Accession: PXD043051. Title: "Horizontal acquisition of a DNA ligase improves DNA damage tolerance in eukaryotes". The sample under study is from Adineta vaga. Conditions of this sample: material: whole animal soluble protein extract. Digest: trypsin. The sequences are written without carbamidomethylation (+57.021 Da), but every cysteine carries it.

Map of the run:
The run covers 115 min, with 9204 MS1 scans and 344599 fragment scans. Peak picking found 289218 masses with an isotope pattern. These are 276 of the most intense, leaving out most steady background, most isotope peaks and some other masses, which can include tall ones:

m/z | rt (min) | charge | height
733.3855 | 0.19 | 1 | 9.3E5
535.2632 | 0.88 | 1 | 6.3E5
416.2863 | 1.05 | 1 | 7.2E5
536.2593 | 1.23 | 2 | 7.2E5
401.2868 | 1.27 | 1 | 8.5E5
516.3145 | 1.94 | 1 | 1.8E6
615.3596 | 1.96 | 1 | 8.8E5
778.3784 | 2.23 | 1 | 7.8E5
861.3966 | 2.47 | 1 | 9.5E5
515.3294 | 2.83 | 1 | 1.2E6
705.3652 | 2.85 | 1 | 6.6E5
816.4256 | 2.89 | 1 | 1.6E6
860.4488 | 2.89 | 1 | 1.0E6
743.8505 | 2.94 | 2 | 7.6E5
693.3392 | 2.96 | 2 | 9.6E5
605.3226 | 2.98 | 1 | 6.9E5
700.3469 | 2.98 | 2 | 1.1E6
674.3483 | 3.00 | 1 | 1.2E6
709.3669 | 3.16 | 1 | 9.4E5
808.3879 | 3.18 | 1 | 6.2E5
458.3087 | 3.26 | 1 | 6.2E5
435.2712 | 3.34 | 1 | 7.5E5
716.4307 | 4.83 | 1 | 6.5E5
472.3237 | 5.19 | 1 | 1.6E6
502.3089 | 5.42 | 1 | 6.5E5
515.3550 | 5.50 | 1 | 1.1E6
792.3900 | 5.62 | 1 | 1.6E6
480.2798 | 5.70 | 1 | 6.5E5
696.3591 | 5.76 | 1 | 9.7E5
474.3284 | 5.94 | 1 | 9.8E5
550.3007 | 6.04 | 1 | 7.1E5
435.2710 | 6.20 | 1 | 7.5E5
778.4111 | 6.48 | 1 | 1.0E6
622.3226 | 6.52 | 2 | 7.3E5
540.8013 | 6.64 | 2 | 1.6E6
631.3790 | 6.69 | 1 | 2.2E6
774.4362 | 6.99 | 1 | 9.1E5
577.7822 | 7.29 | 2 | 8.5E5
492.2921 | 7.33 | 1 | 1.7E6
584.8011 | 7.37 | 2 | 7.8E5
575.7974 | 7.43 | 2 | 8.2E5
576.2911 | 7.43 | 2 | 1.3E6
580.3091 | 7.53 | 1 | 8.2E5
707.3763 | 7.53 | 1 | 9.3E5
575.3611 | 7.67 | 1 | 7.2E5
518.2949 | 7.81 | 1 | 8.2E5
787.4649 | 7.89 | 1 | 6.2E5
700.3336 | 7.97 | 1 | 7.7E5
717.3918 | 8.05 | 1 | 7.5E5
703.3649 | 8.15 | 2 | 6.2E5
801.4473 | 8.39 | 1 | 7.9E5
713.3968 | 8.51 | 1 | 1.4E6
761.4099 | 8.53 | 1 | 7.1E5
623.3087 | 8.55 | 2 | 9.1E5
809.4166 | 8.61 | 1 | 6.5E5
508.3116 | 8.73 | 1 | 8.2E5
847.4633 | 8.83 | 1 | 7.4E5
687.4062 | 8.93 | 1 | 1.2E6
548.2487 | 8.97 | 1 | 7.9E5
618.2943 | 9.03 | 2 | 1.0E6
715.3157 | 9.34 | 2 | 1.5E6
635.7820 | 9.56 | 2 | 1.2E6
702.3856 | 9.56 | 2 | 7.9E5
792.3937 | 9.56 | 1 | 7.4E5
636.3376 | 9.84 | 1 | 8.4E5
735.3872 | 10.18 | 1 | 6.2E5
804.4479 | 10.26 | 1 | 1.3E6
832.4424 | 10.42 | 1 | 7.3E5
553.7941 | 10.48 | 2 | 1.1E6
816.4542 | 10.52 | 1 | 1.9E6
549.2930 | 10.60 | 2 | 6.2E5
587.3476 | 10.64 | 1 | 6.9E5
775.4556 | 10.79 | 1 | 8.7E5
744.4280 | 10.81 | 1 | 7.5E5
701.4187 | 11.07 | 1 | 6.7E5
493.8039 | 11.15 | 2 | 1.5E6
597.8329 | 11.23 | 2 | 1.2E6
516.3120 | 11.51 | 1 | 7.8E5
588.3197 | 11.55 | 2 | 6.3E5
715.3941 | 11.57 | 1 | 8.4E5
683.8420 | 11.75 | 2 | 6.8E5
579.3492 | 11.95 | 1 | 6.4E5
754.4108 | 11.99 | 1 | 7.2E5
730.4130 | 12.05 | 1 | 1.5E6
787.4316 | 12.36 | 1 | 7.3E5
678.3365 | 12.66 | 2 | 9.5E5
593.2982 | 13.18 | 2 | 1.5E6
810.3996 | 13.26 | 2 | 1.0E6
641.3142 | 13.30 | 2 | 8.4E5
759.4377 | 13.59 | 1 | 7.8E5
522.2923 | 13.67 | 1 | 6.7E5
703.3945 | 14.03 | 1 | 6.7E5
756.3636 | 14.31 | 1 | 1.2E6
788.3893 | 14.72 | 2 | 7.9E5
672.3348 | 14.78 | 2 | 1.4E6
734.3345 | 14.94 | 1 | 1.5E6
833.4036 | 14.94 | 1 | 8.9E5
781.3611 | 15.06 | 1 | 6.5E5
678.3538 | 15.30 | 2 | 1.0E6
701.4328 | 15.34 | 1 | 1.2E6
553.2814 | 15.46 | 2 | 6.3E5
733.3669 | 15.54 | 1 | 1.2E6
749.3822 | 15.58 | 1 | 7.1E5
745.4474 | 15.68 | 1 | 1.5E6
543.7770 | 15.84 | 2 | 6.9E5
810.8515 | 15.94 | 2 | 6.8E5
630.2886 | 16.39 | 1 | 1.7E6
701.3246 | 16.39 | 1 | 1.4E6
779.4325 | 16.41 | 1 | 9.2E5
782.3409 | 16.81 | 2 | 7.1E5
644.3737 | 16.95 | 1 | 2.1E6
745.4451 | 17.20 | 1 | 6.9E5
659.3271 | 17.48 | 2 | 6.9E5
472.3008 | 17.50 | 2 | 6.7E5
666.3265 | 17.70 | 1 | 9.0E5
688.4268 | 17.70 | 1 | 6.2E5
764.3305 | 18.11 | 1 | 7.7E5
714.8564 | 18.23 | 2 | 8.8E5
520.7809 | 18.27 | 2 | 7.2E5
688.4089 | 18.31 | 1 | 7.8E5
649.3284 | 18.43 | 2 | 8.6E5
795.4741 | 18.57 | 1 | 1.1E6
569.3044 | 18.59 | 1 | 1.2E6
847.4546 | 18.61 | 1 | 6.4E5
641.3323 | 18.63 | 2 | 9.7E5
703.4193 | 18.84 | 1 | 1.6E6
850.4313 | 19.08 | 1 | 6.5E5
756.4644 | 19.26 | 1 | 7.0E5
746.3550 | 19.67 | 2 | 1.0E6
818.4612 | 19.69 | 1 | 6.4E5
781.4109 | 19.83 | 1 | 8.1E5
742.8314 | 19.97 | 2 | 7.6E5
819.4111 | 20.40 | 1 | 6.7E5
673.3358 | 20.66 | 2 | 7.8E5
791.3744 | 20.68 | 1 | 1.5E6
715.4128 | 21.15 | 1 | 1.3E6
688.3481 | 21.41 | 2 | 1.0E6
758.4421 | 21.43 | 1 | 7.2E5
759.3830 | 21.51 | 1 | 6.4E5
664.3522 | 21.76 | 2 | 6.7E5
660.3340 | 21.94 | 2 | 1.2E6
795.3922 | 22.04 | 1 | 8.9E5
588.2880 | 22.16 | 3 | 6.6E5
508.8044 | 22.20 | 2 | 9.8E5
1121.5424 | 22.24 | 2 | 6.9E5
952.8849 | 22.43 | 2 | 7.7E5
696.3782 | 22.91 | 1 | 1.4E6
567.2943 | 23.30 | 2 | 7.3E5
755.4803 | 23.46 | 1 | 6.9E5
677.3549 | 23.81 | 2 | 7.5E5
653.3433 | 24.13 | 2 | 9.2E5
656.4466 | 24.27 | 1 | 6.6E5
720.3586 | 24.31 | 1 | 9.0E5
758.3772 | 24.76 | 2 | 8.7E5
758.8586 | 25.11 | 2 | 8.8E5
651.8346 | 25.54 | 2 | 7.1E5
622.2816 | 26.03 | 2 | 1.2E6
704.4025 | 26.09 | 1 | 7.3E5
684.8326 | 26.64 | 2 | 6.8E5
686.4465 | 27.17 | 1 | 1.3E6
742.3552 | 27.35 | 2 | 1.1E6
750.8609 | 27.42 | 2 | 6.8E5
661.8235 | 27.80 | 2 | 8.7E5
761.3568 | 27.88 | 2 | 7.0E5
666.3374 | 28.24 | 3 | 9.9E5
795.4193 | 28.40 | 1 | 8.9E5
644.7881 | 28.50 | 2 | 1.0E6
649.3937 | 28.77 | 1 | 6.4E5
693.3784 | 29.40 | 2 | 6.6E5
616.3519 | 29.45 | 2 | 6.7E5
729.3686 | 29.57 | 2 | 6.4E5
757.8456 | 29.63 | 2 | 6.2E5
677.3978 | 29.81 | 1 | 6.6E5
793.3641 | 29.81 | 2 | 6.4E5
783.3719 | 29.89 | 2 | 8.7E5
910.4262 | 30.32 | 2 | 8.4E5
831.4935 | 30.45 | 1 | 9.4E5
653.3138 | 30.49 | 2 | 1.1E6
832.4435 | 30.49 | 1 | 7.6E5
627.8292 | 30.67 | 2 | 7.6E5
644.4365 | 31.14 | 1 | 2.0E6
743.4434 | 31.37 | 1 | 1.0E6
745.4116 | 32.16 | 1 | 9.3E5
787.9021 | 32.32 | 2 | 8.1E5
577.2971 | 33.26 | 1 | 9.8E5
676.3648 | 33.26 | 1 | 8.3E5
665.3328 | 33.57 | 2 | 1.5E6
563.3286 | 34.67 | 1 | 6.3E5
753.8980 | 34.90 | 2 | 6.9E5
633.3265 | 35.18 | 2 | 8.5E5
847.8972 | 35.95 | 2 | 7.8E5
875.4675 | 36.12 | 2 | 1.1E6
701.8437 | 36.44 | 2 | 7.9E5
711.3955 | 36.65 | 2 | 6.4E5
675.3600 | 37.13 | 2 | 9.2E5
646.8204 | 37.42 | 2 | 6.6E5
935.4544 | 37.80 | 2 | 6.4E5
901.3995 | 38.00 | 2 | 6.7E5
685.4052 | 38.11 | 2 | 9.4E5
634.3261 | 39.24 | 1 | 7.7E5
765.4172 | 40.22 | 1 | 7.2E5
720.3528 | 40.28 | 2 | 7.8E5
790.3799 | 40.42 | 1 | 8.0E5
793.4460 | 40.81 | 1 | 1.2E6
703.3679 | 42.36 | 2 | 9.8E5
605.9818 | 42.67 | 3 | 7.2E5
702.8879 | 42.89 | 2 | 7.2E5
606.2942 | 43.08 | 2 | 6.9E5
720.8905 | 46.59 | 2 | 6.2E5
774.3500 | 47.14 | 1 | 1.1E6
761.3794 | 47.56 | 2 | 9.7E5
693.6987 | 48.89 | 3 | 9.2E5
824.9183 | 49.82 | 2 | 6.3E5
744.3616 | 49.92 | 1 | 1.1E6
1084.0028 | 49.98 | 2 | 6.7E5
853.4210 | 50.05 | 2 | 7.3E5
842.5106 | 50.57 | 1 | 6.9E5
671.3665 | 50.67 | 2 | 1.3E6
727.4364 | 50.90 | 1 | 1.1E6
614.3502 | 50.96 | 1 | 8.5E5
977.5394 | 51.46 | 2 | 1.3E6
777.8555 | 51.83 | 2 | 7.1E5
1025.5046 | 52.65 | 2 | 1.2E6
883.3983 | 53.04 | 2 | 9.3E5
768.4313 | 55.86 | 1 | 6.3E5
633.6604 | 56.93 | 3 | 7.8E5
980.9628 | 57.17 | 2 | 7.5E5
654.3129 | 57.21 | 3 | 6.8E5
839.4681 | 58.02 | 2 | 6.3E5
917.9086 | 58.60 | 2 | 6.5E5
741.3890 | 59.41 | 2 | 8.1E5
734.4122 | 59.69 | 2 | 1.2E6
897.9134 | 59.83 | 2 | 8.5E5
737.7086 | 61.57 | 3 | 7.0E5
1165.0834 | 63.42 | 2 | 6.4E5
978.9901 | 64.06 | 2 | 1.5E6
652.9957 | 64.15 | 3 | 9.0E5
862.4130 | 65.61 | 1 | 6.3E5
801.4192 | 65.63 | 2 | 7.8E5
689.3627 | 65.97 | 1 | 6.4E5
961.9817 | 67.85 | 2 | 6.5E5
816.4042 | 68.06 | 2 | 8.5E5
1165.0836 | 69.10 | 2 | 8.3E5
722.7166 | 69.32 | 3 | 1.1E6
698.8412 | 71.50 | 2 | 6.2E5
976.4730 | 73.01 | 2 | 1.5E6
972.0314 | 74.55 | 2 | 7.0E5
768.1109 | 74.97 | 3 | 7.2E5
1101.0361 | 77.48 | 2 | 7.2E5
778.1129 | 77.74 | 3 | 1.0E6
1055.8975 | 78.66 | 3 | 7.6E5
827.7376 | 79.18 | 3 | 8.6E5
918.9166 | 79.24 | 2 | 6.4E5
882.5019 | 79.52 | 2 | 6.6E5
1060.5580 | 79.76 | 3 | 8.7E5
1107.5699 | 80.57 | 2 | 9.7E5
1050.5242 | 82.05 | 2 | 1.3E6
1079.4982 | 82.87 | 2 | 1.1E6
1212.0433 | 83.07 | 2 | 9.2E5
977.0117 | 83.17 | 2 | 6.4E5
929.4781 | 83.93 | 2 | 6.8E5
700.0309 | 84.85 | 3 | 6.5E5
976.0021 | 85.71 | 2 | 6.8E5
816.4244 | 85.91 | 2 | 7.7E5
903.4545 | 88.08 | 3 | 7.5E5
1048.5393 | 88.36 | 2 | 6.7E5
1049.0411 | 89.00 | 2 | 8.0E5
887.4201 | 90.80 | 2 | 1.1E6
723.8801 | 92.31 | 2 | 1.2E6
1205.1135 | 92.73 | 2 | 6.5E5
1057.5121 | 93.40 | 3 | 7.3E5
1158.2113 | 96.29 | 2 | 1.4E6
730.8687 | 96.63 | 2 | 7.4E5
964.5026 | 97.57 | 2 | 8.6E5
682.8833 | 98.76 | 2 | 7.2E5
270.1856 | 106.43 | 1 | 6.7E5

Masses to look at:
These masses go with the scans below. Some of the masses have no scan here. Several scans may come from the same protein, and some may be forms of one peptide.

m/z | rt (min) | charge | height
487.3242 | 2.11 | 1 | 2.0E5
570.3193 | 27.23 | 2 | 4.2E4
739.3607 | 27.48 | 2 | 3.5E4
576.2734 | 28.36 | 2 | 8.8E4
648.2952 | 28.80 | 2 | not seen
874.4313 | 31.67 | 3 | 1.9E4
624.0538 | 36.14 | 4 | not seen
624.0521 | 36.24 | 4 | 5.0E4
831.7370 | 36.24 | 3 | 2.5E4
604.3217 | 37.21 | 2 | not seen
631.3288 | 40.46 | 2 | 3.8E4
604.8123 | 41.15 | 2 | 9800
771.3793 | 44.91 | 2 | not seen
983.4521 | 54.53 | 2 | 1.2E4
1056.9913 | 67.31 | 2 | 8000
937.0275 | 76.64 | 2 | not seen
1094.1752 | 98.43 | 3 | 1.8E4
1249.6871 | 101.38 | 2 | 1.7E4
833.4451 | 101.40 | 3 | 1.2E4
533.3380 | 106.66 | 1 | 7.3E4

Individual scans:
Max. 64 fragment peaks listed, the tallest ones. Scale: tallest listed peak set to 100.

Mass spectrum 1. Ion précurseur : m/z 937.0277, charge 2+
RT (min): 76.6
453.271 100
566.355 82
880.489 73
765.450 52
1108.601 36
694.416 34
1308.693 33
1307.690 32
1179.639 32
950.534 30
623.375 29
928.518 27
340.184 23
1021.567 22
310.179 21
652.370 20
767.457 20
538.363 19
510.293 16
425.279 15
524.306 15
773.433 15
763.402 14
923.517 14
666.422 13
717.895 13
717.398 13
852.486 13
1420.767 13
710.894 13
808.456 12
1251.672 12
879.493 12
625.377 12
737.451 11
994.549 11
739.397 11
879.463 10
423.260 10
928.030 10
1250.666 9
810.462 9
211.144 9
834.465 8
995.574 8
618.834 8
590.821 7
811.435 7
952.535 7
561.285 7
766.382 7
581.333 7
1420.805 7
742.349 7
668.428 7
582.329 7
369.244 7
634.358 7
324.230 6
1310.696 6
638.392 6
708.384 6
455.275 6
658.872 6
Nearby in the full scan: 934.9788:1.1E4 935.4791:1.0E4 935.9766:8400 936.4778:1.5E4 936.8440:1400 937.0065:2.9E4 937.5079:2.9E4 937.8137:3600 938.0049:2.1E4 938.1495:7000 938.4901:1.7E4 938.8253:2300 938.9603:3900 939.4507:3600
What each peak is: [(211.144, "b2+"), (310.179, "y2+"), (324.230, "b3+"), (340.184, "internal PLE"), (423.260, "y3+"), (425.279, "a4+"), (453.271, "b4+"), (510.293, "internal PLEIG"), (524.306, "y4+"), (538.363, "a5+"), (566.355, "b5+"), (581.333, "internal PLEIGA"), (623.375, "b6+"), (666.422, "a7+"), (694.416, "b7+"), (710.894, "y15++"), (737.451, "a8+"), (765.450, "b8+"), (808.456, "y7+"), (834.465, "b9-H2O+"), (852.486, "b9+"), (879.493, "y8+"), (880.489, "y18++"), (923.517, "b10+"), (928.030, "parent-H2O++"), (928.518, "parent-NH3++"), (950.534, "y9+"), (994.549, "b11+"), (1021.567, "y10+"), (1108.601, "y11+"), (1179.639, "b13+"), (1250.666, "y13+"), (1251.672, "y13+ isotope"), (1307.690, "y14+"), (1308.693, "y14+ isotope"), (1420.767, "y15+")]
Match: IPLEIGAASAAANGLTLYK 99%
Protein: Vitellogenin domain-containing protein (EDS130_LOCUS22220, A0A814S803, Adineta ricciae)

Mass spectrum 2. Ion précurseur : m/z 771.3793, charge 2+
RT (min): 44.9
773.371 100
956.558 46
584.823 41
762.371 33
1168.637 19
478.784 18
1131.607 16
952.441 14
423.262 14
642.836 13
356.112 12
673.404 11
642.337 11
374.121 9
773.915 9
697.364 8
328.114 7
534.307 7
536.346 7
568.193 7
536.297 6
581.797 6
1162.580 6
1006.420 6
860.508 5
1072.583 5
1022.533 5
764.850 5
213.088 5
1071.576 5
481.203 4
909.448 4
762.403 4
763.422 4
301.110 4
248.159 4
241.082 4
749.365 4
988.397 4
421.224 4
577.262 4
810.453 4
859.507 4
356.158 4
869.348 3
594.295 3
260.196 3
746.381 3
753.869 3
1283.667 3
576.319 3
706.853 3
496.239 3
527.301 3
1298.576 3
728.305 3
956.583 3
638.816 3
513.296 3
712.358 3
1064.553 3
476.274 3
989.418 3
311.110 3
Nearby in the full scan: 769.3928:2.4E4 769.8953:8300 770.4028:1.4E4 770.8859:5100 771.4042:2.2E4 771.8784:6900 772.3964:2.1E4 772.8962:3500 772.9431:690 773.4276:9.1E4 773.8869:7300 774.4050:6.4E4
What each peak is: [(213.088, "internal DP"), (241.082, "b2-H2O+"), (260.196, "y2+"), (328.114, "internal DPD"), (356.112, "b3-H2O+"), (374.121, "b3+"), (421.224, "internal PSVH"), (423.262, "y3+"), (478.784, "y8++"), (496.239, "internal PDPSV"), (527.301, "internal HLYL"), (534.307, "internal PSVHL"), (536.297, "y9++"), (536.346, "y4+"), (568.193, "b5-H2O+"), (584.823, "y10++"), (642.337, "y11++"), (642.836, "y11++ isotope"), (673.404, "y5+"), (697.364, "internal PSVHLY"), (706.853, "y12++"), (762.371, "parent-H2O++"), (859.507, "y7+"), (869.348, "b8+"), (956.558, "y8+"), (988.397, "b9-H2O+"), (1006.420, "b9+"), (1168.637, "y10+"), (1283.667, "y11+")]
Match: EEDPDPSVHLYLK 99%
Protein: Vitellogenin domain-containing protein (EDS130_LOCUS22220, A0A814S803, Adineta ricciae)

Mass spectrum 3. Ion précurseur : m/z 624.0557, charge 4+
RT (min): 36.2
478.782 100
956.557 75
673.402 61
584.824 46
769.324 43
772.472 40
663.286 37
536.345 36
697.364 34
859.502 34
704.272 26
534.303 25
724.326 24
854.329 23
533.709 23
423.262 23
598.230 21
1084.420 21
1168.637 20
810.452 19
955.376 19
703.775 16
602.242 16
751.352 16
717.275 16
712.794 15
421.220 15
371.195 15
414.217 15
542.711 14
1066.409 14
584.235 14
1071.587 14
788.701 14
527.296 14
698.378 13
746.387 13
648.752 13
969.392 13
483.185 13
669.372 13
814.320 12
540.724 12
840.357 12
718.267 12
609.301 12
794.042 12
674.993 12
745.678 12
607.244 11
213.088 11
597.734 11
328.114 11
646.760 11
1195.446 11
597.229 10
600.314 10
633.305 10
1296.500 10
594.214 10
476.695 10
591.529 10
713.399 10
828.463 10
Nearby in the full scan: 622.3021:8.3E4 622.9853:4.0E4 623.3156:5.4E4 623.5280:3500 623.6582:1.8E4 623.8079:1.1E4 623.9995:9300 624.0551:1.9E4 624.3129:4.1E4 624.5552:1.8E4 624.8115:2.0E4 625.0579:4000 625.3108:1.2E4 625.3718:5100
What each peak is: [(328.114, "internal DPD"), (371.195, "b3+"), (414.217, "internal HLY"), (421.220, "internal PSVH"), (423.262, "y3+"), (478.782, "y8++"), (527.296, "y9-H2O++"), (534.303, "internal PSVHL"), (536.345, "y4+"), (584.824, "y10++"), (673.402, "y5+"), (697.364, "internal PSVHLY"), (772.472, "y6+"), (859.502, "y7+"), (956.557, "y8+"), (1071.587, "y9+"), (1168.637, "y10+")]
Match: LQEAHDEKEEDPDPSVHLYLK as its M+1 isotope 65%; LQ(+0.98)EAHDEKEEDPDPSVHLYLK 20%
The 1 Da shift has two readings: isotope or deamidation.
Protein: a variant or close relative of Vitellogenin domain-containing protein (EDS130_LOCUS22220, A0A814S803, Adineta ricciae)

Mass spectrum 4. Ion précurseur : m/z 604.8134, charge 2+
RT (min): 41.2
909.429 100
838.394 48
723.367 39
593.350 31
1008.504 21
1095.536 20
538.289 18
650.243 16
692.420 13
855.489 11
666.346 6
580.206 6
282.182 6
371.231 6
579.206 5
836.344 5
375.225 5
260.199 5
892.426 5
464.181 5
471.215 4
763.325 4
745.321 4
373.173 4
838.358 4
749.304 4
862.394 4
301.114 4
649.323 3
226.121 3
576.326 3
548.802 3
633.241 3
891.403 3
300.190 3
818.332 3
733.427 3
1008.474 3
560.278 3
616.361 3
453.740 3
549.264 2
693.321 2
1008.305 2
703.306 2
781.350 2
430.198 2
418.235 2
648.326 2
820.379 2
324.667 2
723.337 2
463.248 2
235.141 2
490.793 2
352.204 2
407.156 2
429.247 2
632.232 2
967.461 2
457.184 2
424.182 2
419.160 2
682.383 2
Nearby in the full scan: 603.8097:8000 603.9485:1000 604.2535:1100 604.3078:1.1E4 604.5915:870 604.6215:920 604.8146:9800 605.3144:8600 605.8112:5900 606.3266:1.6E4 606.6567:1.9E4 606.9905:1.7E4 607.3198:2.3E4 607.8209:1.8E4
What each peak is: [(260.199, "y2+"), (282.182, "b3-H2O+"), (300.190, "b3+"), (301.114, "internal N(+0.98)GQ"), (324.667, "y5-H2O++"), (371.231, "b4+"), (373.173, "internal SVAN(+0.98)"), (375.225, "y3+"), (407.156, "internal QYD"), (464.181, "internal N(+0.98)GQY"), (538.289, "y4+"), (648.326, "y5-H2O+"), (649.323, "y5-NH3+"), (666.346, "y5+"), (723.367, "y6+"), (820.379, "y7-H2O+"), (838.394, "y7+"), (909.429, "y8+"), (1008.504, "y9+"), (1095.536, "y10+")]
Match: LSVAN(+0.98)GQYDLK 50%; LSVAN(+0.98)GQYDIK 50%
Mass alone cannot separate the I and L versions.
Protein: Vitellogenin domain-containing protein (EDS130_LOCUS22220, A0A814S803, Adineta ricciae)

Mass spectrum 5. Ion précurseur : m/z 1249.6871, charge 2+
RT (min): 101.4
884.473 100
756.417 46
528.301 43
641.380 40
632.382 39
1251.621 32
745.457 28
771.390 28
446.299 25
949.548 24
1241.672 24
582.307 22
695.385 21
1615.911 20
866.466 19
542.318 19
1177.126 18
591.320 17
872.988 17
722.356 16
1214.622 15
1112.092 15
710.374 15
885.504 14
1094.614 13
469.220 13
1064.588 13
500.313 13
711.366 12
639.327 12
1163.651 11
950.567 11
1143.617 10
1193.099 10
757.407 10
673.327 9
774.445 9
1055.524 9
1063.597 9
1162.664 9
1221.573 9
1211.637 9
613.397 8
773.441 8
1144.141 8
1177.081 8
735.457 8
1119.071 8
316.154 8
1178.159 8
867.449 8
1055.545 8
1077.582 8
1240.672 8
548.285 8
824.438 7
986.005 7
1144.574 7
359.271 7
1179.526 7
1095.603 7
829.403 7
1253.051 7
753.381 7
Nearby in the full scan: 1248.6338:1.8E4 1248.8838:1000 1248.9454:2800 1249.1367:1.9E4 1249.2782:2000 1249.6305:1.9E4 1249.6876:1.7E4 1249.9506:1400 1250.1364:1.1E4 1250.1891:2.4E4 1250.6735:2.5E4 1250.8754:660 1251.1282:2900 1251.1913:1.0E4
What each peak is: [(359.271, "y3+"), (446.299, "y4+"), (500.313, "a5+"), (528.301, "b5+"), (613.397, "a6+"), (632.382, "y5+"), (641.380, "b6+"), (745.457, "y6+"), (756.417, "b7+"), (866.466, "b8-H2O+"), (867.449, "b8-NH3+"), (884.473, "b8+"), (949.548, "y8+"), (1063.597, "y9+"), (1077.582, "b10-NH3+"), (1094.614, "b10+"), (1162.664, "y10+"), (1240.672, "parent-H2O++")]
Match: ALSE(+14.02)ILDQPLNQVNGFIWSVLK 80%
Protein: Vitellogenin domain-containing protein (EDS130_LOCUS22220, A0A814S803, Adineta ricciae), if the peptide is right

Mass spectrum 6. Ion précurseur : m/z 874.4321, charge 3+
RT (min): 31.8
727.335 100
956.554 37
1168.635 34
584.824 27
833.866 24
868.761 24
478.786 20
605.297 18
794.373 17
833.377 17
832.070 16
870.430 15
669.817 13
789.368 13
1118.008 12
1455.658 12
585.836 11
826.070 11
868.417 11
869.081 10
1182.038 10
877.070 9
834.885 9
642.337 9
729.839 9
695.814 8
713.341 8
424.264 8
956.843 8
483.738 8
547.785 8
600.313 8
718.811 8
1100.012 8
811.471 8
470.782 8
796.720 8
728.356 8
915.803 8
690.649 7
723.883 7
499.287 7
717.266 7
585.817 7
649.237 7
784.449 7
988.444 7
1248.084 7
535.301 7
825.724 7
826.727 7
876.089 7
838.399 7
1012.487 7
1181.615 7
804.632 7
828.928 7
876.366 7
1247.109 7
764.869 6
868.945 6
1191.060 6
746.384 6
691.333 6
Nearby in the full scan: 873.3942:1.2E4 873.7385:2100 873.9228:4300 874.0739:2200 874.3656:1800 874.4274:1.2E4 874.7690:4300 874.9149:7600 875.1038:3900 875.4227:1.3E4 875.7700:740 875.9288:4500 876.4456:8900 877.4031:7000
Against scan 2, this peptide measures about 1079.53 Da heavier. Recurring here: scan 2's y8+, y8++, y10+, y10++ and y11++.
What each peak is: [(478.786, "y8++"), (584.824, "y10++"), (605.297, "b10++"), (642.337, "y11++"), (669.817, "b11++"), (691.333, "b6-NH3+"), (718.811, "b12-NH3++"), (727.335, "b12++"), (833.377, "b14++"), (868.417, "parent-H2O+++"), (868.761, "parent-NH3+++"), (956.554, "y8+"), (1100.012, "b19++"), (1168.635, "y10+"), (1182.038, "y20-NH3++"), (1247.109, "y21++")]
Match: KLQ(+0.98)EAHDEKEEDPDPSVHLYLK 65%
Protein: a variant or close relative of Vitellogenin domain-containing protein (EDS130_LOCUS22220, A0A814S803, Adineta ricciae), if the peptide is right

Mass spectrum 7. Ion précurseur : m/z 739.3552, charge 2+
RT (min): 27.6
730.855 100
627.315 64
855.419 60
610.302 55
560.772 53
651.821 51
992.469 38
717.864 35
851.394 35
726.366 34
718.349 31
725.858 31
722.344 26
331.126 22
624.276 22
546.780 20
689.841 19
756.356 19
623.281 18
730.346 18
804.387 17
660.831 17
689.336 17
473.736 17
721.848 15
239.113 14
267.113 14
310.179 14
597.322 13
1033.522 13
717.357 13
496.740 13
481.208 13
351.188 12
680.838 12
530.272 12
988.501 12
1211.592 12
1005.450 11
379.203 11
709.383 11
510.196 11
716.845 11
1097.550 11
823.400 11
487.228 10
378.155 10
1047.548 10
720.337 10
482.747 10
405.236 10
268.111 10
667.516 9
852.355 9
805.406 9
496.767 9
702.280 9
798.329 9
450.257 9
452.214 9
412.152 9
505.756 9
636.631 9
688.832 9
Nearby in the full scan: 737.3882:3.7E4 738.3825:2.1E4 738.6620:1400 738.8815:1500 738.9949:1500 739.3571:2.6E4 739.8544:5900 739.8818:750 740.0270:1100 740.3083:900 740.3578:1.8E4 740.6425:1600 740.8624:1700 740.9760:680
What each peak is: [(239.113, "a2+"), (267.113, "b2+"), (310.179, "y2+"), (481.208, "internal PGYY"), (510.196, "b4+"), (623.281, "b5+"), (627.315, "y5+"), (722.344, "b6+"), (730.346, "parent-H2O++"), (756.356, "y6+"), (823.400, "a7+"), (851.394, "b7+"), (855.419, "y7+"), (1005.450, "b9+"), (1097.550, "y9+"), (1211.592, "y10+")]
Match: HENEIVEPGYYK 99%
Protein: Alpha-1,2-mannosidase (EDS130_LOCUS2978, A0A813QAC2, Adineta ricciae)

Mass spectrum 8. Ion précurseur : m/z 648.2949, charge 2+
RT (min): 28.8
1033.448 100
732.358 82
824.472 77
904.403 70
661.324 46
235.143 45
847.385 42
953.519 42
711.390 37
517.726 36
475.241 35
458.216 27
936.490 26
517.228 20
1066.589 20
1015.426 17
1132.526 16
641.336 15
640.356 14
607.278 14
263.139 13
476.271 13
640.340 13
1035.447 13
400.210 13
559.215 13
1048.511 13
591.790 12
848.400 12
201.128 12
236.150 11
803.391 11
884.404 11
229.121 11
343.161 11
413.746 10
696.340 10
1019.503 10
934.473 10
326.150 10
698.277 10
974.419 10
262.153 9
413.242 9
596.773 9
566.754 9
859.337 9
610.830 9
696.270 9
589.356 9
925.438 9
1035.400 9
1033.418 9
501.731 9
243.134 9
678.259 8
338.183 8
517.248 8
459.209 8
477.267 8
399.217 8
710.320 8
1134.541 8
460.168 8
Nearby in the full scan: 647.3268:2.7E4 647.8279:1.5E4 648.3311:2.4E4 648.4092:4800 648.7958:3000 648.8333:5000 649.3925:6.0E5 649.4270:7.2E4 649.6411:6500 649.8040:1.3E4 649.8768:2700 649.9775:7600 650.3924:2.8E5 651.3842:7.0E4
What each peak is: [(235.143, "a2+"), (263.139, "b2+"), (338.183, "y2+"), (458.216, "y3-NH3+"), (475.241, "y3+"), (517.228, "y8++"), (661.324, "y4+"), (732.358, "y5+"), (847.385, "y6+"), (904.403, "y7+"), (1033.448, "y8+"), (1132.526, "y9+")]
Match: YVEGDAWHYR 99%
Protein: Alpha-1,2-mannosidase (EDS130_LOCUS2978, A0A813QAC2, Adineta ricciae)

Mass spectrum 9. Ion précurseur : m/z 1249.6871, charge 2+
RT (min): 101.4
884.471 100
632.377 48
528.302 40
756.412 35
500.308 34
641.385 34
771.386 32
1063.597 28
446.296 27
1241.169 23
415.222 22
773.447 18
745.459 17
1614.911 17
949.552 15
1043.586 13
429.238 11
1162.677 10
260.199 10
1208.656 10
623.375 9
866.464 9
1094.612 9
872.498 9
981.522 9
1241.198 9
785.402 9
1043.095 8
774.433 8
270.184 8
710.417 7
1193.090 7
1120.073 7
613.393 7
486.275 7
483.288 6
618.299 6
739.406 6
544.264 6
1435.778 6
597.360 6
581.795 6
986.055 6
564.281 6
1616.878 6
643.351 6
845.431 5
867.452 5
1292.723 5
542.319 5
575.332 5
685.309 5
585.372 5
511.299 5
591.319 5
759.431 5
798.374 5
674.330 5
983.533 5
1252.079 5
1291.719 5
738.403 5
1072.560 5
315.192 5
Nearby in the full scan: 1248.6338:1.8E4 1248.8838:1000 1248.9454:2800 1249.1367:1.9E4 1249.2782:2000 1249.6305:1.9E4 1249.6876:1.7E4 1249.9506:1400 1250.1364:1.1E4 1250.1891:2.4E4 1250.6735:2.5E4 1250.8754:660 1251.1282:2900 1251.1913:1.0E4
What each peak is: [(260.199, "y2+"), (415.222, "b4+"), (446.296, "y4+"), (486.275, "internal IWSV"), (500.308, "a5+"), (528.302, "b5+"), (613.393, "a6+"), (623.375, "b6-H2O+"), (632.377, "y5+"), (641.385, "b6+"), (738.403, "b7-H2O+"), (745.459, "y6+"), (756.412, "b7+"), (759.431, "y13++"), (866.464, "b8-H2O+"), (867.452, "b8-NH3+"), (884.471, "b8+"), (949.552, "y8+"), (981.522, "b9+"), (986.055, "y17++"), (1063.597, "y9+"), (1094.612, "b10+"), (1162.677, "y10+"), (1208.656, "b11+"), (1241.169, "parent-NH3++"), (1435.778, "b13+"), (1614.911, "y14+")]
Match: ALSE(+14.02)ILDQPLNQVNGFIWSVLK 85%
Protein: Vitellogenin domain-containing protein (EDS130_LOCUS22220, A0A814S803, Adineta ricciae)

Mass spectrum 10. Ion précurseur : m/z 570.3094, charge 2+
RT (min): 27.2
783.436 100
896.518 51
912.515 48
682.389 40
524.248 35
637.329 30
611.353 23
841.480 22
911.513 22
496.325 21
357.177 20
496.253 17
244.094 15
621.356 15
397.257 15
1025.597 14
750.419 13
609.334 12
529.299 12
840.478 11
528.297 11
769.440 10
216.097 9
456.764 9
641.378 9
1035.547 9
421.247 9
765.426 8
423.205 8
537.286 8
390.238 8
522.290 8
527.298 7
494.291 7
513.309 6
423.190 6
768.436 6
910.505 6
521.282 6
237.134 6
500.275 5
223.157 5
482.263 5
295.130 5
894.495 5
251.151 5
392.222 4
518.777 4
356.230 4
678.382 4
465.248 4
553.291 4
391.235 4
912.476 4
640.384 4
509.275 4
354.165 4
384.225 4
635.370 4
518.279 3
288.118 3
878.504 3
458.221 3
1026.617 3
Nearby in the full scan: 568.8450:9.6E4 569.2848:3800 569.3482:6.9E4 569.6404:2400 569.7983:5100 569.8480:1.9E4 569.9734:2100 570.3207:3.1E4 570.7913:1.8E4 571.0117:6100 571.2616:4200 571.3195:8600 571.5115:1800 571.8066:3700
What each peak is: [(216.097, "a2+"), (244.094, "b2+"), (288.118, "internal TAD"), (357.177, "b3+"), (392.222, "y7++"), (397.257, "y3+"), (458.221, "b4+"), (465.248, "internal DVHI"), (496.325, "y4+"), (611.353, "y5+"), (682.389, "y6+"), (765.426, "y7-H2O+"), (783.436, "y7+"), (878.504, "y8-H2O+"), (896.518, "y8+")]
Match: NEITADVHIK 99%
Protein: Vitellogenin domain-containing protein (EDS130_LOCUS22220, A0A814S803, Adineta ricciae)

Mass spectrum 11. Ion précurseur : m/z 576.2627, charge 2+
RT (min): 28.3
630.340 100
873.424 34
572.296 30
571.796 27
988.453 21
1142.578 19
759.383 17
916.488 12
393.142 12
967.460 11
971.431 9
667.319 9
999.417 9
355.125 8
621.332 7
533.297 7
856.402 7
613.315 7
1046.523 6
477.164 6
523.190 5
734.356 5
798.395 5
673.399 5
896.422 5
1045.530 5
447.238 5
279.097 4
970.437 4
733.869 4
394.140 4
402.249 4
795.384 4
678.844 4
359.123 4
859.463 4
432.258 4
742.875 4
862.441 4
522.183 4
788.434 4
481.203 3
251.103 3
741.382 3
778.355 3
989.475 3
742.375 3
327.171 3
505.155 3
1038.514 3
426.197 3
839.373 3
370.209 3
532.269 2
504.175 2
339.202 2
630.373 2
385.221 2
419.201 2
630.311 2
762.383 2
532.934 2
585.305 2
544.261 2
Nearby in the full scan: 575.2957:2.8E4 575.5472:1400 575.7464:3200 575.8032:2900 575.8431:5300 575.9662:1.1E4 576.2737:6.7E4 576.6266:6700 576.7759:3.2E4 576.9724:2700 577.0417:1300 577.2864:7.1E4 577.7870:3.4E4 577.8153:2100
What each peak is: [(251.103, "a2+"), (279.097, "b2+"), (359.123, "internal DNE"), (385.221, "y3-NH3+"), (393.142, "b3+"), (402.249, "y3+"), (504.175, "b4-H2O+"), (505.155, "b4-NH3+"), (522.183, "b4+"), (613.315, "y5-NH3+"), (630.340, "y5+"), (741.382, "y6-H2O+"), (759.383, "y6+"), (856.402, "y7-NH3+"), (873.424, "y7+"), (970.437, "y8-H2O+"), (971.431, "y8-NH3+"), (988.453, "y8+")]
Match: YDNEPMNLR 99%
Protein: a variant or close relative of Vitellogenin domain-containing protein (EDS130_LOCUS22220, A0A814S803, Adineta ricciae)
Likely also present: IQQDVPEGADQIEKR, 3+, precursor 575.97. Ions: b3+ 370.209, y3+ 432.258, y5+ 673.399, y7+ 859.463, y8+ 916.488, y9+ 1045.530, y10+ 1142.578

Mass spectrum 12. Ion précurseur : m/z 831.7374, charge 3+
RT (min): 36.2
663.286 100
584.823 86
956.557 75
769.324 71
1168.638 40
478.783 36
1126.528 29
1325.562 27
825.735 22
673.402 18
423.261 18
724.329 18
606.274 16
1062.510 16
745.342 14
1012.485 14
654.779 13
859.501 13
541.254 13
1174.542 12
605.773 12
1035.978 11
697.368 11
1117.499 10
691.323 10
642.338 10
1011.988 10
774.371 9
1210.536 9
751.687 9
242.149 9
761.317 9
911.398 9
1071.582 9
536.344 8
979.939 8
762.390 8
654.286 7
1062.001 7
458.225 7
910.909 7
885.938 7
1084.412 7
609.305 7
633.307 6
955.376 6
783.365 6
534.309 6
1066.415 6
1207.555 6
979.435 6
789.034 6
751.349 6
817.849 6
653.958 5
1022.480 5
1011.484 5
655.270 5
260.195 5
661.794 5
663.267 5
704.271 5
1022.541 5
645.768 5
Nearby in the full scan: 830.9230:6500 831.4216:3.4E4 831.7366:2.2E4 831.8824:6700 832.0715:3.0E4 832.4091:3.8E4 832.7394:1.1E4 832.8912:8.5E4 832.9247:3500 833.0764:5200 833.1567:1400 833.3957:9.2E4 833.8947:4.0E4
What each peak is: none made
Match: unidentified

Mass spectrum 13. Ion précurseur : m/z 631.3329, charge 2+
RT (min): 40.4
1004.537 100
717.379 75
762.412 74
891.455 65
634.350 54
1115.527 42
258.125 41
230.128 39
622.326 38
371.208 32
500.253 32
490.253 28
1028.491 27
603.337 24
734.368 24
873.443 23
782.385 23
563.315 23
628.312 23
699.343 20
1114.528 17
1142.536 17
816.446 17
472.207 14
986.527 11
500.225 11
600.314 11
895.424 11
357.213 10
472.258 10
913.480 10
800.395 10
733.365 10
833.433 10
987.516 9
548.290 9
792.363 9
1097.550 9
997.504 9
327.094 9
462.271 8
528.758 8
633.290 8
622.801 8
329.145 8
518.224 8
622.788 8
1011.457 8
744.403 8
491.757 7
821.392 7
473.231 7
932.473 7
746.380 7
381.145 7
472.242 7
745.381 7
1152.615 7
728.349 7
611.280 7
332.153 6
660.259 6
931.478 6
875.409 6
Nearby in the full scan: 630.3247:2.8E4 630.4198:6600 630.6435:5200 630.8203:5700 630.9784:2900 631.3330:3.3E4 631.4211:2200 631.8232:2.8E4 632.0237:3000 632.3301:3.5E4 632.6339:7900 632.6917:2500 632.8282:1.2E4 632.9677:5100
What each peak is: none made
Match: unidentified

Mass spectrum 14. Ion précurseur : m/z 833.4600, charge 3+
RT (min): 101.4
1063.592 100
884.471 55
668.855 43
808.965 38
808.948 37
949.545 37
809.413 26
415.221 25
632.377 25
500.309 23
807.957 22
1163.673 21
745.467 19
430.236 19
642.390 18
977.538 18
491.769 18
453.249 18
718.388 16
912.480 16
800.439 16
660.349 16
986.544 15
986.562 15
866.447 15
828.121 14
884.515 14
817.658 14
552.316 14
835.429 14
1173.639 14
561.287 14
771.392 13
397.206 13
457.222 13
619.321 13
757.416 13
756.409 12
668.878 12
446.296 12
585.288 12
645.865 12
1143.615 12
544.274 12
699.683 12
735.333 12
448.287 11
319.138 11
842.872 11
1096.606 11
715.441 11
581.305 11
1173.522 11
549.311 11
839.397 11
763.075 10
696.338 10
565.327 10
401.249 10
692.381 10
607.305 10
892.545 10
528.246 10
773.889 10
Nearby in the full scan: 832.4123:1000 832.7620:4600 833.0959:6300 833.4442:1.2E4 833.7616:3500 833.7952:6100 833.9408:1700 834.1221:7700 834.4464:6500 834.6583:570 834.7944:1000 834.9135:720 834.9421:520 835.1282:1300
What each peak is: [(319.138, "internal NGF"), (397.206, "b4-H2O+"), (415.221, "b4+"), (446.296, "y4+"), (453.249, "internal QPLN"), (552.316, "internal PLNQV"), (632.377, "y5+"), (645.865, "y11++"), (745.467, "y6+"), (756.409, "b7+"), (807.957, "y14++"), (866.447, "b8-H2O+"), (884.471, "b8+"), (892.545, "y7+"), (949.545, "y8+"), (977.538, "y17-NH3++"), (1063.592, "y9+")]
Match: ALSE(+14.02)ILDQPLNQVNGFIWSVLK 35%
Protein: Vitellogenin domain-containing protein (EDS130_LOCUS22220, A0A814S803, Adineta ricciae), if the peptide is right

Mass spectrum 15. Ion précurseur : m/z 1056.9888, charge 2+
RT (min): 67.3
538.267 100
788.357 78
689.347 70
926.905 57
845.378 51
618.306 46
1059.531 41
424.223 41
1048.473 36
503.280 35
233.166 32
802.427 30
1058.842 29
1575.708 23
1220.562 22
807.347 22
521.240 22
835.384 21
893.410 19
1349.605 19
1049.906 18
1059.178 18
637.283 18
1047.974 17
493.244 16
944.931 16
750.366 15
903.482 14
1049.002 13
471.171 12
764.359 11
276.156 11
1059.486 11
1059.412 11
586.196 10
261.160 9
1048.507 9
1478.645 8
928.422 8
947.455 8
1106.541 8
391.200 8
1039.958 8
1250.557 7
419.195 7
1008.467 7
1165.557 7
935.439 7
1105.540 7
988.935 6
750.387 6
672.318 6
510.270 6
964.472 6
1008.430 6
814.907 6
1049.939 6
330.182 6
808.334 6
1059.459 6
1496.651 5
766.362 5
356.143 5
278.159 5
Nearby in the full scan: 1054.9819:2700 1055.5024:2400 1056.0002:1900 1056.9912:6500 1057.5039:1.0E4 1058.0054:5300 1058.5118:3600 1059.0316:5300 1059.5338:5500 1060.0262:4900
What each peak is: [(233.166, "a2+"), (261.160, "b2+"), (276.156, "y2+"), (356.143, "internal PEE"), (391.200, "internal IYN"), (424.223, "b3+"), (471.171, "internal PEED"), (503.280, "y4+"), (510.270, "a4+"), (521.240, "b4-NH3+"), (538.267, "b4+"), (586.196, "internal PEEDD"), (618.306, "y5+"), (672.318, "y6-NH3+"), (689.347, "y6+"), (764.359, "b6+"), (788.357, "y14++"), (802.427, "y7+"), (845.378, "y15++"), (893.410, "b7+"), (903.482, "y8+"), (926.905, "y16++"), (1008.430, "b8+"), (1047.974, "parent-H2O++"), (1048.473, "parent-NH3++"), (1105.540, "y10+"), (1106.541, "y10+ isotope"), (1220.562, "y11+"), (1349.605, "y12+"), (1478.645, "y13+"), (1575.708, "y14+")]
Match: FIYNPEEDDSTLADNLEK 99%
Protein: a variant or close relative of Vitellogenin domain-containing protein (EDS130_LOCUS22220, A0A814S803, Adineta ricciae)

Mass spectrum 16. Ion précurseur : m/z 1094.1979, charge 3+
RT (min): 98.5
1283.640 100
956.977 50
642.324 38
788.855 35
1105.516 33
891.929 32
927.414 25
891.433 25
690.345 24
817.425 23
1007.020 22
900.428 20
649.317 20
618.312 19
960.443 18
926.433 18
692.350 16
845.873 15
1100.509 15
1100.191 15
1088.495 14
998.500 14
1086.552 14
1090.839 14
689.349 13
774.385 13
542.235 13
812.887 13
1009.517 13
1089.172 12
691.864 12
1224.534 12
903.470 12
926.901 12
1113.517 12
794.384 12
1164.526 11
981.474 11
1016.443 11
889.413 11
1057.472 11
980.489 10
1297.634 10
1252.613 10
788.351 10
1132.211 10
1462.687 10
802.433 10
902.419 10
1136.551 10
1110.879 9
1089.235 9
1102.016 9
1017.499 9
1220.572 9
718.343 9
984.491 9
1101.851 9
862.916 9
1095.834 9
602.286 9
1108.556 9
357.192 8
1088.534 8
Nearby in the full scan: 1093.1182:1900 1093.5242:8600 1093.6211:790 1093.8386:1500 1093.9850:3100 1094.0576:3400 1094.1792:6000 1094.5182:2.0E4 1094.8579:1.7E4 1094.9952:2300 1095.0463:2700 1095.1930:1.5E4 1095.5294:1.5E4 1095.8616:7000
Compared with scan 15, the neutral mass is about 1167.61 Da heavier. Recurring here: that scan's y5+, y6+, y7+, y8+, y10+, y11+, y14++ and y16++.
What each peak is: [(357.192, "b3+"), (618.312, "y5+"), (689.349, "y6+"), (788.351, "y14++"), (802.433, "y7+"), (817.425, "b7+"), (903.470, "y8+"), (926.901, "y16++"), (980.489, "b8+"), (1088.495, "parent-NH3+++"), (1100.509, "y19++"), (1105.516, "y10+"), (1220.572, "y11+"), (1297.634, "b11-H2O+"), (1462.687, "y25++")]
Match: VWAFEALYTSFIYNPEEDDSTLADNLEK 90%
Protein: a variant or close relative of Vitellogenin domain-containing protein (EDS130_LOCUS22220, A0A814S803, Adineta ricciae)

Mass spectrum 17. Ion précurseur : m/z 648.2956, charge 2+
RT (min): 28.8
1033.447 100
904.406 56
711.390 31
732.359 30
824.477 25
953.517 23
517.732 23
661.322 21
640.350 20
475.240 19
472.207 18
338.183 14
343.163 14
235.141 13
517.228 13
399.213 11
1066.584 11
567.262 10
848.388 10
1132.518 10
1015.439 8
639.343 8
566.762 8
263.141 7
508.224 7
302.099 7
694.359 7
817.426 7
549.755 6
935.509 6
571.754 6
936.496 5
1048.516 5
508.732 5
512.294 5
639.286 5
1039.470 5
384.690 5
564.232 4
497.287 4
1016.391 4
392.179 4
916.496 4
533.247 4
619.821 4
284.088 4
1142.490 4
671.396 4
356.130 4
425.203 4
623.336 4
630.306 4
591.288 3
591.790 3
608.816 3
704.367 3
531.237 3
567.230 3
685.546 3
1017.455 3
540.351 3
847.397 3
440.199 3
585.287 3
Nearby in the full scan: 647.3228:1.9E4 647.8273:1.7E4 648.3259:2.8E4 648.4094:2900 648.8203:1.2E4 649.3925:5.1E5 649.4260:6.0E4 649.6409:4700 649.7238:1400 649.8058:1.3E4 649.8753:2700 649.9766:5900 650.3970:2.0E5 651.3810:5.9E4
Same precursor as scan 8 and at about the same time. Recurring here: scan 8's y2+, y3+, y4+, y5+, y7+, y8+, y8++ and y9+.
What each peak is: [(235.141, "a2+"), (263.141, "b2+"), (284.088, "internal EGD-H2O"), (302.099, "internal EGD"), (338.183, "y2+"), (392.179, "b3+"), (475.240, "y3+"), (508.224, "y8-H2O++"), (517.228, "y8++"), (564.232, "b5+"), (566.762, "y9++"), (567.262, "y9++ isotope"), (639.286, "parent-H2O++"), (661.322, "y4+"), (732.359, "y5+"), (904.406, "y7+"), (1015.439, "y8-H2O+"), (1033.447, "y8+"), (1132.518, "y9+")]
Match: YVEGDAWHYR 99%
Protein: Alpha-1,2-mannosidase (EDS130_LOCUS2978, A0A813QAC2, Adineta ricciae)

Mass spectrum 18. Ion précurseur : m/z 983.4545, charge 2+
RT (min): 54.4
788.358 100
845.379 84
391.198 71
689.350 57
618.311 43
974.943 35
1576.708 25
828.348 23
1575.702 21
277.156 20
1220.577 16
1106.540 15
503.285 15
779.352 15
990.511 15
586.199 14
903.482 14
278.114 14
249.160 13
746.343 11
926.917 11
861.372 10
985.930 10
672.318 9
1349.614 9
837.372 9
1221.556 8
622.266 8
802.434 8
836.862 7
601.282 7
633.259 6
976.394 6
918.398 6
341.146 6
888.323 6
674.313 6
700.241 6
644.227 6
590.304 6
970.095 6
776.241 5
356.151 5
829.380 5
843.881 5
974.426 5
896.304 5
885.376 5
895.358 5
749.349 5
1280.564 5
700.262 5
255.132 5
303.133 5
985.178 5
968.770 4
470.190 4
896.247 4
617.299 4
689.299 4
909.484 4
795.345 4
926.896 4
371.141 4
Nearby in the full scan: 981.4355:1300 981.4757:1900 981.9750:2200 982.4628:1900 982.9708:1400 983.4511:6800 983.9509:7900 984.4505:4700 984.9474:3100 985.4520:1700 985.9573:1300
Against scan 15, this peptide measures about 147.07 Da lighter. The peaks in common include that scan's y7+, y8+, y11+, y12+, y14+, y14++, y15++ and y16++. Moved by the same mass: that scan's b3+ to 277.156 (b2+ here), b4+ to 391.198 (b3+ here), b6+ to 617.299 (b5+ here), b7+ to 746.343 (b6+ here), b8+ to 861.372 (b7+ here).
What each peak is: [(249.160, "a2+"), (277.156, "b2+"), (278.114, "internal YN"), (341.146, "internal NPE"), (391.198, "b3+"), (470.190, "internal NPEE"), (503.285, "y4+"), (586.199, "internal PEEDD"), (601.282, "y5-NH3+"), (617.299, "b5+"), (618.311, "y5+"), (672.318, "y6-NH3+"), (689.350, "y6+"), (746.343, "b6+"), (779.352, "y14-H2O++"), (788.358, "y14++"), (802.434, "y7+"), (836.862, "y15-NH3++"), (845.379, "y15++"), (861.372, "b7+"), (903.482, "y8+"), (918.398, "y16-NH3++"), (926.917, "y16++"), (974.943, "parent-NH3++"), (976.394, "b8+"), (990.511, "y9+"), (1220.577, "y11+"), (1349.614, "y12+"), (1575.702, "y14+"), (1576.708, "y14+ isotope")]
Match: IYNPEEDDSTLADNLEK 99%
Protein: a variant or close relative of Vitellogenin domain-containing protein (EDS130_LOCUS22220, A0A814S803, Adineta ricciae)

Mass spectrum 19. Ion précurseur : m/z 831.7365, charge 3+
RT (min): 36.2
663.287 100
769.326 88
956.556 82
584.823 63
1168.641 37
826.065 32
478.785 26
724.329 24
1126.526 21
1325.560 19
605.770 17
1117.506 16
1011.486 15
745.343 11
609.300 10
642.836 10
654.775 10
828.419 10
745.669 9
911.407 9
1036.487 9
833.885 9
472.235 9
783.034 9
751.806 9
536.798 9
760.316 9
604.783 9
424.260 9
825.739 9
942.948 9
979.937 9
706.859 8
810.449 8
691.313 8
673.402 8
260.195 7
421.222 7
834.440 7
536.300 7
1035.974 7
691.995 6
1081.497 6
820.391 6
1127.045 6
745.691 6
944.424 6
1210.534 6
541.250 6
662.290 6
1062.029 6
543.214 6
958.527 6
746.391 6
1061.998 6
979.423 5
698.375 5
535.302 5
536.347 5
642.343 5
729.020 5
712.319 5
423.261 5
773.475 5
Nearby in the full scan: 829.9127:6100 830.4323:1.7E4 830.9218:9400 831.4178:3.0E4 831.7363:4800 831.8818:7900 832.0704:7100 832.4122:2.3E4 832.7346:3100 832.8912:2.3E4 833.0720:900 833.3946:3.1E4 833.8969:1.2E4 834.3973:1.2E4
What each peak is: [(260.195, "y2+"), (421.222, "internal PSVH"), (423.261, "y3+"), (478.785, "y8++"), (536.300, "y9++"), (536.347, "y4+"), (536.798, "y9++ isotope"), (541.250, "b9++"), (584.823, "y10++"), (605.770, "b10++"), (642.343, "y11++"), (654.775, "b11-NH3++"), (663.287, "b11++"), (673.402, "y5+"), (706.859, "y12++"), (760.316, "b13-H2O++"), (769.326, "b13++"), (825.739, "parent-H2O+++"), (826.065, "parent-NH3+++"), (956.556, "y8+"), (979.423, "b17++"), (1035.974, "b18++"), (1081.497, "b9+"), (1117.506, "b19++"), (1168.641, "y10+"), (1210.534, "b10+"), (1325.560, "b11+")]
Match: LQ(+0.98)EAHDEKEEDPDPSVHLYLK 30%
Protein: a variant or close relative of Vitellogenin domain-containing protein (EDS130_LOCUS22220, A0A814S803, Adineta ricciae), if the peptide is right

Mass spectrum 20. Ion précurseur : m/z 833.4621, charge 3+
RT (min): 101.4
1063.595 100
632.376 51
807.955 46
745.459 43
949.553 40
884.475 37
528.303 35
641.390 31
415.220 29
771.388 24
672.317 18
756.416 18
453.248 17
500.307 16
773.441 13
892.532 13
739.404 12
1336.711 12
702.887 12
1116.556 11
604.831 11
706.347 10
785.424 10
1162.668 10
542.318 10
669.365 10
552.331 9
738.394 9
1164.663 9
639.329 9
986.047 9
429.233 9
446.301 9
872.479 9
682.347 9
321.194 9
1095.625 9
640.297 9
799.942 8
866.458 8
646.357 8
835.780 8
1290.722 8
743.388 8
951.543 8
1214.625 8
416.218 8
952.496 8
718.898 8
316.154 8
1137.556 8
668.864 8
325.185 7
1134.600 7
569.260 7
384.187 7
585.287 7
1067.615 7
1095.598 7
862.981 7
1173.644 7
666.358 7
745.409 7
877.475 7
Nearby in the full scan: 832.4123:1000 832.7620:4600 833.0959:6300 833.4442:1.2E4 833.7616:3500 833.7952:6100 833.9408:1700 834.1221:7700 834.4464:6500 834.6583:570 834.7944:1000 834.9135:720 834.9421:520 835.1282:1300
Same neutral mass as scan 9, in a different charge state and at about the same time. The peaks in common include that scan's b8+, y4+, y5+, y6+, y8+, y9+, y10+ and y17++.
What each peak is: [(415.220, "b4+"), (446.301, "y4+"), (453.248, "internal QPLN"), (500.307, "a5+"), (528.303, "b5+"), (632.376, "y5+"), (641.390, "b6+"), (666.358, "internal PLNQVN"), (702.887, "y12++"), (745.459, "y6+"), (756.416, "b7+"), (807.955, "y14++"), (862.981, "y15-H2O++"), (866.458, "b8-H2O+"), (884.475, "b8+"), (892.532, "y7+"), (949.553, "y8+"), (986.047, "y17++"), (1063.595, "y9+"), (1162.668, "y10+"), (1290.722, "y11+"), (1336.711, "b12+")]
Match: ALSE(+14.02)ILDQPLNQVNGFIWSVLK 85%
Protein: Vitellogenin domain-containing protein (EDS130_LOCUS22220, A0A814S803, Adineta ricciae)

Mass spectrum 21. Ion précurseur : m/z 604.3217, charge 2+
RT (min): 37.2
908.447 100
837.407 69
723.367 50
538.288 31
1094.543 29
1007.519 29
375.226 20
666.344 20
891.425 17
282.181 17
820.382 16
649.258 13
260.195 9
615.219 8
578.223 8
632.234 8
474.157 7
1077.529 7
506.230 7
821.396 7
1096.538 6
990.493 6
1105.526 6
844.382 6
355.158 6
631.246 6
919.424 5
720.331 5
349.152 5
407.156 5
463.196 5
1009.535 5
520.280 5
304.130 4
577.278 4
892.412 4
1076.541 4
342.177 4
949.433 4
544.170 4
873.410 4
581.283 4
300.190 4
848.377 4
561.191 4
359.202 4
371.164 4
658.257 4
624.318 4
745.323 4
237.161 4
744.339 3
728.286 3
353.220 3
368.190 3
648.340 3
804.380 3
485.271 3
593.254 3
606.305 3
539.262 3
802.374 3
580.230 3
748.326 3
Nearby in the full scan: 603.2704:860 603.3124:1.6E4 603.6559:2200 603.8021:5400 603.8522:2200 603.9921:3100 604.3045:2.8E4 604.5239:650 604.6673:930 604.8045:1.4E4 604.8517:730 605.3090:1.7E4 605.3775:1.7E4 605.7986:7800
What each peak is: [(260.195, "y2+"), (282.181, "b3-H2O+"), (300.190, "b3+"), (342.177, "internal VANG"), (349.152, "internal GQY"), (353.220, "b4-H2O+"), (375.226, "y3+"), (407.156, "internal QYD"), (463.196, "internal NGQY"), (485.271, "b5+"), (520.280, "y4-H2O+"), (538.288, "y4+"), (539.262, "y10-NH3++"), (648.340, "y5-H2O+"), (666.344, "y5+"), (723.367, "y6+"), (820.382, "y7-NH3+"), (837.407, "y7+"), (891.425, "y8-NH3+"), (908.447, "y8+"), (990.493, "y9-NH3+"), (1007.519, "y9+"), (1076.541, "y10-H2O+"), (1077.529, "y10-NH3+"), (1094.543, "y10+")]
Match: LSVANGQYDLK 50%; LSVANGQYDIK 50%
Mass alone cannot separate the I and L versions.
Protein: Vitellogenin domain-containing protein (EDS130_LOCUS22220, A0A814S803, Adineta ricciae)

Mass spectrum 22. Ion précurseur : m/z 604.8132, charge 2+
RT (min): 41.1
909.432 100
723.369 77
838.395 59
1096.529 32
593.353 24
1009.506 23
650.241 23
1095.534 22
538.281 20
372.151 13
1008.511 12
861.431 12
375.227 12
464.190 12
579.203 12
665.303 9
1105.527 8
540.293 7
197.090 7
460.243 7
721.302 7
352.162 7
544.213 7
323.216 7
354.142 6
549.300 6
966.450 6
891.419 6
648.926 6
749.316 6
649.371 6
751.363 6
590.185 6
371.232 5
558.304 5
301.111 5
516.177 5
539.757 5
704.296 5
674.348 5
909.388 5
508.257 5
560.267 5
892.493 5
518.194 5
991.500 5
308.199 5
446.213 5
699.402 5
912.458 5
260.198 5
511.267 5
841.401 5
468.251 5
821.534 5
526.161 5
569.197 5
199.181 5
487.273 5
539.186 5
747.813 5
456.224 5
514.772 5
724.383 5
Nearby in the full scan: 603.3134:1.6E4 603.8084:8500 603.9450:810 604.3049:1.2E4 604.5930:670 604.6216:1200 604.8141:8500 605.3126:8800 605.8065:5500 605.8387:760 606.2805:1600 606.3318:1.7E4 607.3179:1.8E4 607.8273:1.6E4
What each peak is: [(260.198, "y2+"), (371.232, "b4+"), (372.151, "internal AN(+0.98)GQ"), (375.227, "y3+"), (446.213, "y8-H2O++"), (468.251, "b5-H2O+"), (538.281, "y4+"), (539.757, "y10-NH3++"), (723.369, "y6+"), (838.395, "y7+"), (891.419, "y8-H2O+"), (909.432, "y8+"), (1008.511, "y9+"), (1095.534, "y10+")]
Match: LSVAN(+0.98)GQYDLK 50%; LSVAN(+0.98)GQYDIK 50%
Mass alone cannot separate the I and L versions.
Protein: Vitellogenin domain-containing protein (EDS130_LOCUS22220, A0A814S803, Adineta ricciae)

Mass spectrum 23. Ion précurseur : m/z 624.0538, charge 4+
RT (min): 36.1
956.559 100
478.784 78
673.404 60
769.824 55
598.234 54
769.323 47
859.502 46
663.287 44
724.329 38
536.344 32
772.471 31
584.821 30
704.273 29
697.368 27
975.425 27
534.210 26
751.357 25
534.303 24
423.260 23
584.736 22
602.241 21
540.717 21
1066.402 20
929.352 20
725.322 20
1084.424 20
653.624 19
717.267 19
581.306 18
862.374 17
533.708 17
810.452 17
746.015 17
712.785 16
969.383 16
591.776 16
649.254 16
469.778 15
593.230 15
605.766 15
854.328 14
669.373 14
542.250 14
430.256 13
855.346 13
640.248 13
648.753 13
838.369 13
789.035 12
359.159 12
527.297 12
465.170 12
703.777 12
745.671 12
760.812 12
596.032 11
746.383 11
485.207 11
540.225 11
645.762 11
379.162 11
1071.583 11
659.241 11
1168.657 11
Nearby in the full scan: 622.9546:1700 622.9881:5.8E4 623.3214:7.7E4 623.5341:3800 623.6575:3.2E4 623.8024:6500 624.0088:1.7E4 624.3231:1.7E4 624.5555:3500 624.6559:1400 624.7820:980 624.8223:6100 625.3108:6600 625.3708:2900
Relative to scan 2, the neutral mass is about 951.44 Da heavier. Recurring here: that scan's y3+, y4+, y5+, y7+, y8+, y8++ and y10++.
What each peak is: [(423.260, "y3+"), (430.256, "y7++"), (469.778, "y8-H2O++"), (478.784, "y8++"), (527.297, "y9-H2O++"), (534.303, "internal PSVHL"), (536.344, "y4+"), (584.821, "y10++"), (605.766, "b10++"), (663.287, "b11++"), (673.404, "y5+"), (697.368, "internal PSVHLY"), (760.812, "b13-NH3++"), (769.323, "b13++"), (769.824, "b13++ isotope"), (772.471, "y6+"), (859.502, "y7+"), (956.559, "y8+"), (1071.583, "y9+")]
Match: LQ(+0.98)EAHDEKEEDPDPSVHLYLK 80%
Protein: a variant or close relative of Vitellogenin domain-containing protein (EDS130_LOCUS22220, A0A814S803, Adineta ricciae), if the peptide is right

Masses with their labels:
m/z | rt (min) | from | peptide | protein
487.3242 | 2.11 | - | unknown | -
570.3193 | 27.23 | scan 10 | NEITADVHIK | Vitellogenin domain-containing protein (A0A814S803)
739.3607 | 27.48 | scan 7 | HENEIVEPGYYK | Alpha-1,2-mannosidase (A0A813QAC2)
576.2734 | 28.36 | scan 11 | YDNEPMNLR | a variant or close relative of Vitellogenin domain-containing protein (A0A814S803)
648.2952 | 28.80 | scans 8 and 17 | YVEGDAWHYR | Alpha-1,2-mannosidase (A0A813QAC2)
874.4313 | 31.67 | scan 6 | KLQ(+0.98)EAHDEKEEDPDPSVHLYLK (uncertain) | a variant or close relative of Vitellogenin domain-containing protein (A0A814S803), if the peptide is right
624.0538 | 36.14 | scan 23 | LQ(+0.98)EAHDEKEEDPDPSVHLYLK (uncertain) | a variant or close relative of Vitellogenin domain-containing protein (A0A814S803), if the peptide is right
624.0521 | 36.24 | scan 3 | LQEAHDEKEEDPDPSVHLYLK as its M+1 isotope (uncertain) | a variant or close relative of Vitellogenin domain-containing protein (A0A814S803)
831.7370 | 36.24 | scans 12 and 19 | LQ(+0.98)EAHDEKEEDPDPSVHLYLK (only a guess) | a variant or close relative of Vitellogenin domain-containing protein (A0A814S803), if the peptide is right
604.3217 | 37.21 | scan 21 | LSVANGQYDLK (I or L uncertain) | Vitellogenin domain-containing protein (A0A814S803)
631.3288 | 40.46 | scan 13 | unknown | -
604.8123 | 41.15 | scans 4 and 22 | LSVAN(+0.98)GQYDLK (I or L uncertain) | Vitellogenin domain-containing protein (A0A814S803)
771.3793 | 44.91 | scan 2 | EEDPDPSVHLYLK | Vitellogenin domain-containing protein (A0A814S803)
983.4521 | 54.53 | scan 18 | IYNPEEDDSTLADNLEK | a variant or close relative of Vitellogenin domain-containing protein (A0A814S803)
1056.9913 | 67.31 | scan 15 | FIYNPEEDDSTLADNLEK | a variant or close relative of Vitellogenin domain-containing protein (A0A814S803)
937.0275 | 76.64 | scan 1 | IPLEIGAASAAANGLTLYK | Vitellogenin domain-containing protein (A0A814S803)
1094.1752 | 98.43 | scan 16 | VWAFEALYTSFIYNPEEDDSTLADNLEK | a variant or close relative of Vitellogenin domain-containing protein (A0A814S803)
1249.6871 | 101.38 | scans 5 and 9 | ALSE(+14.02)ILDQPLNQVNGFIWSVLK | Vitellogenin domain-containing protein (A0A814S803)
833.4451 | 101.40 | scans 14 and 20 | ALSE(+14.02)ILDQPLNQVNGFIWSVLK | Vitellogenin domain-containing protein (A0A814S803)
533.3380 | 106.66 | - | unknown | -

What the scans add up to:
- Scans 1, 2, 3, 4, 9, 10, 11, 15, 16, 18, 20, 21 and 22: 10 peptides of Vitellogenin domain-containing protein (EDS130_LOCUS22220, A0A814S803, Adineta ricciae) or of its close relatives. Scans 5, 6, 14, 19 and 23 may belong here too.
- Scans 7, 8 and 17: 2 peptides of Alpha-1,2-mannosidase (EDS130_LOCUS2978, A0A813QAC2, Adineta ricciae). These scans cover residues 134-145 and 562-571 of its 769 residues.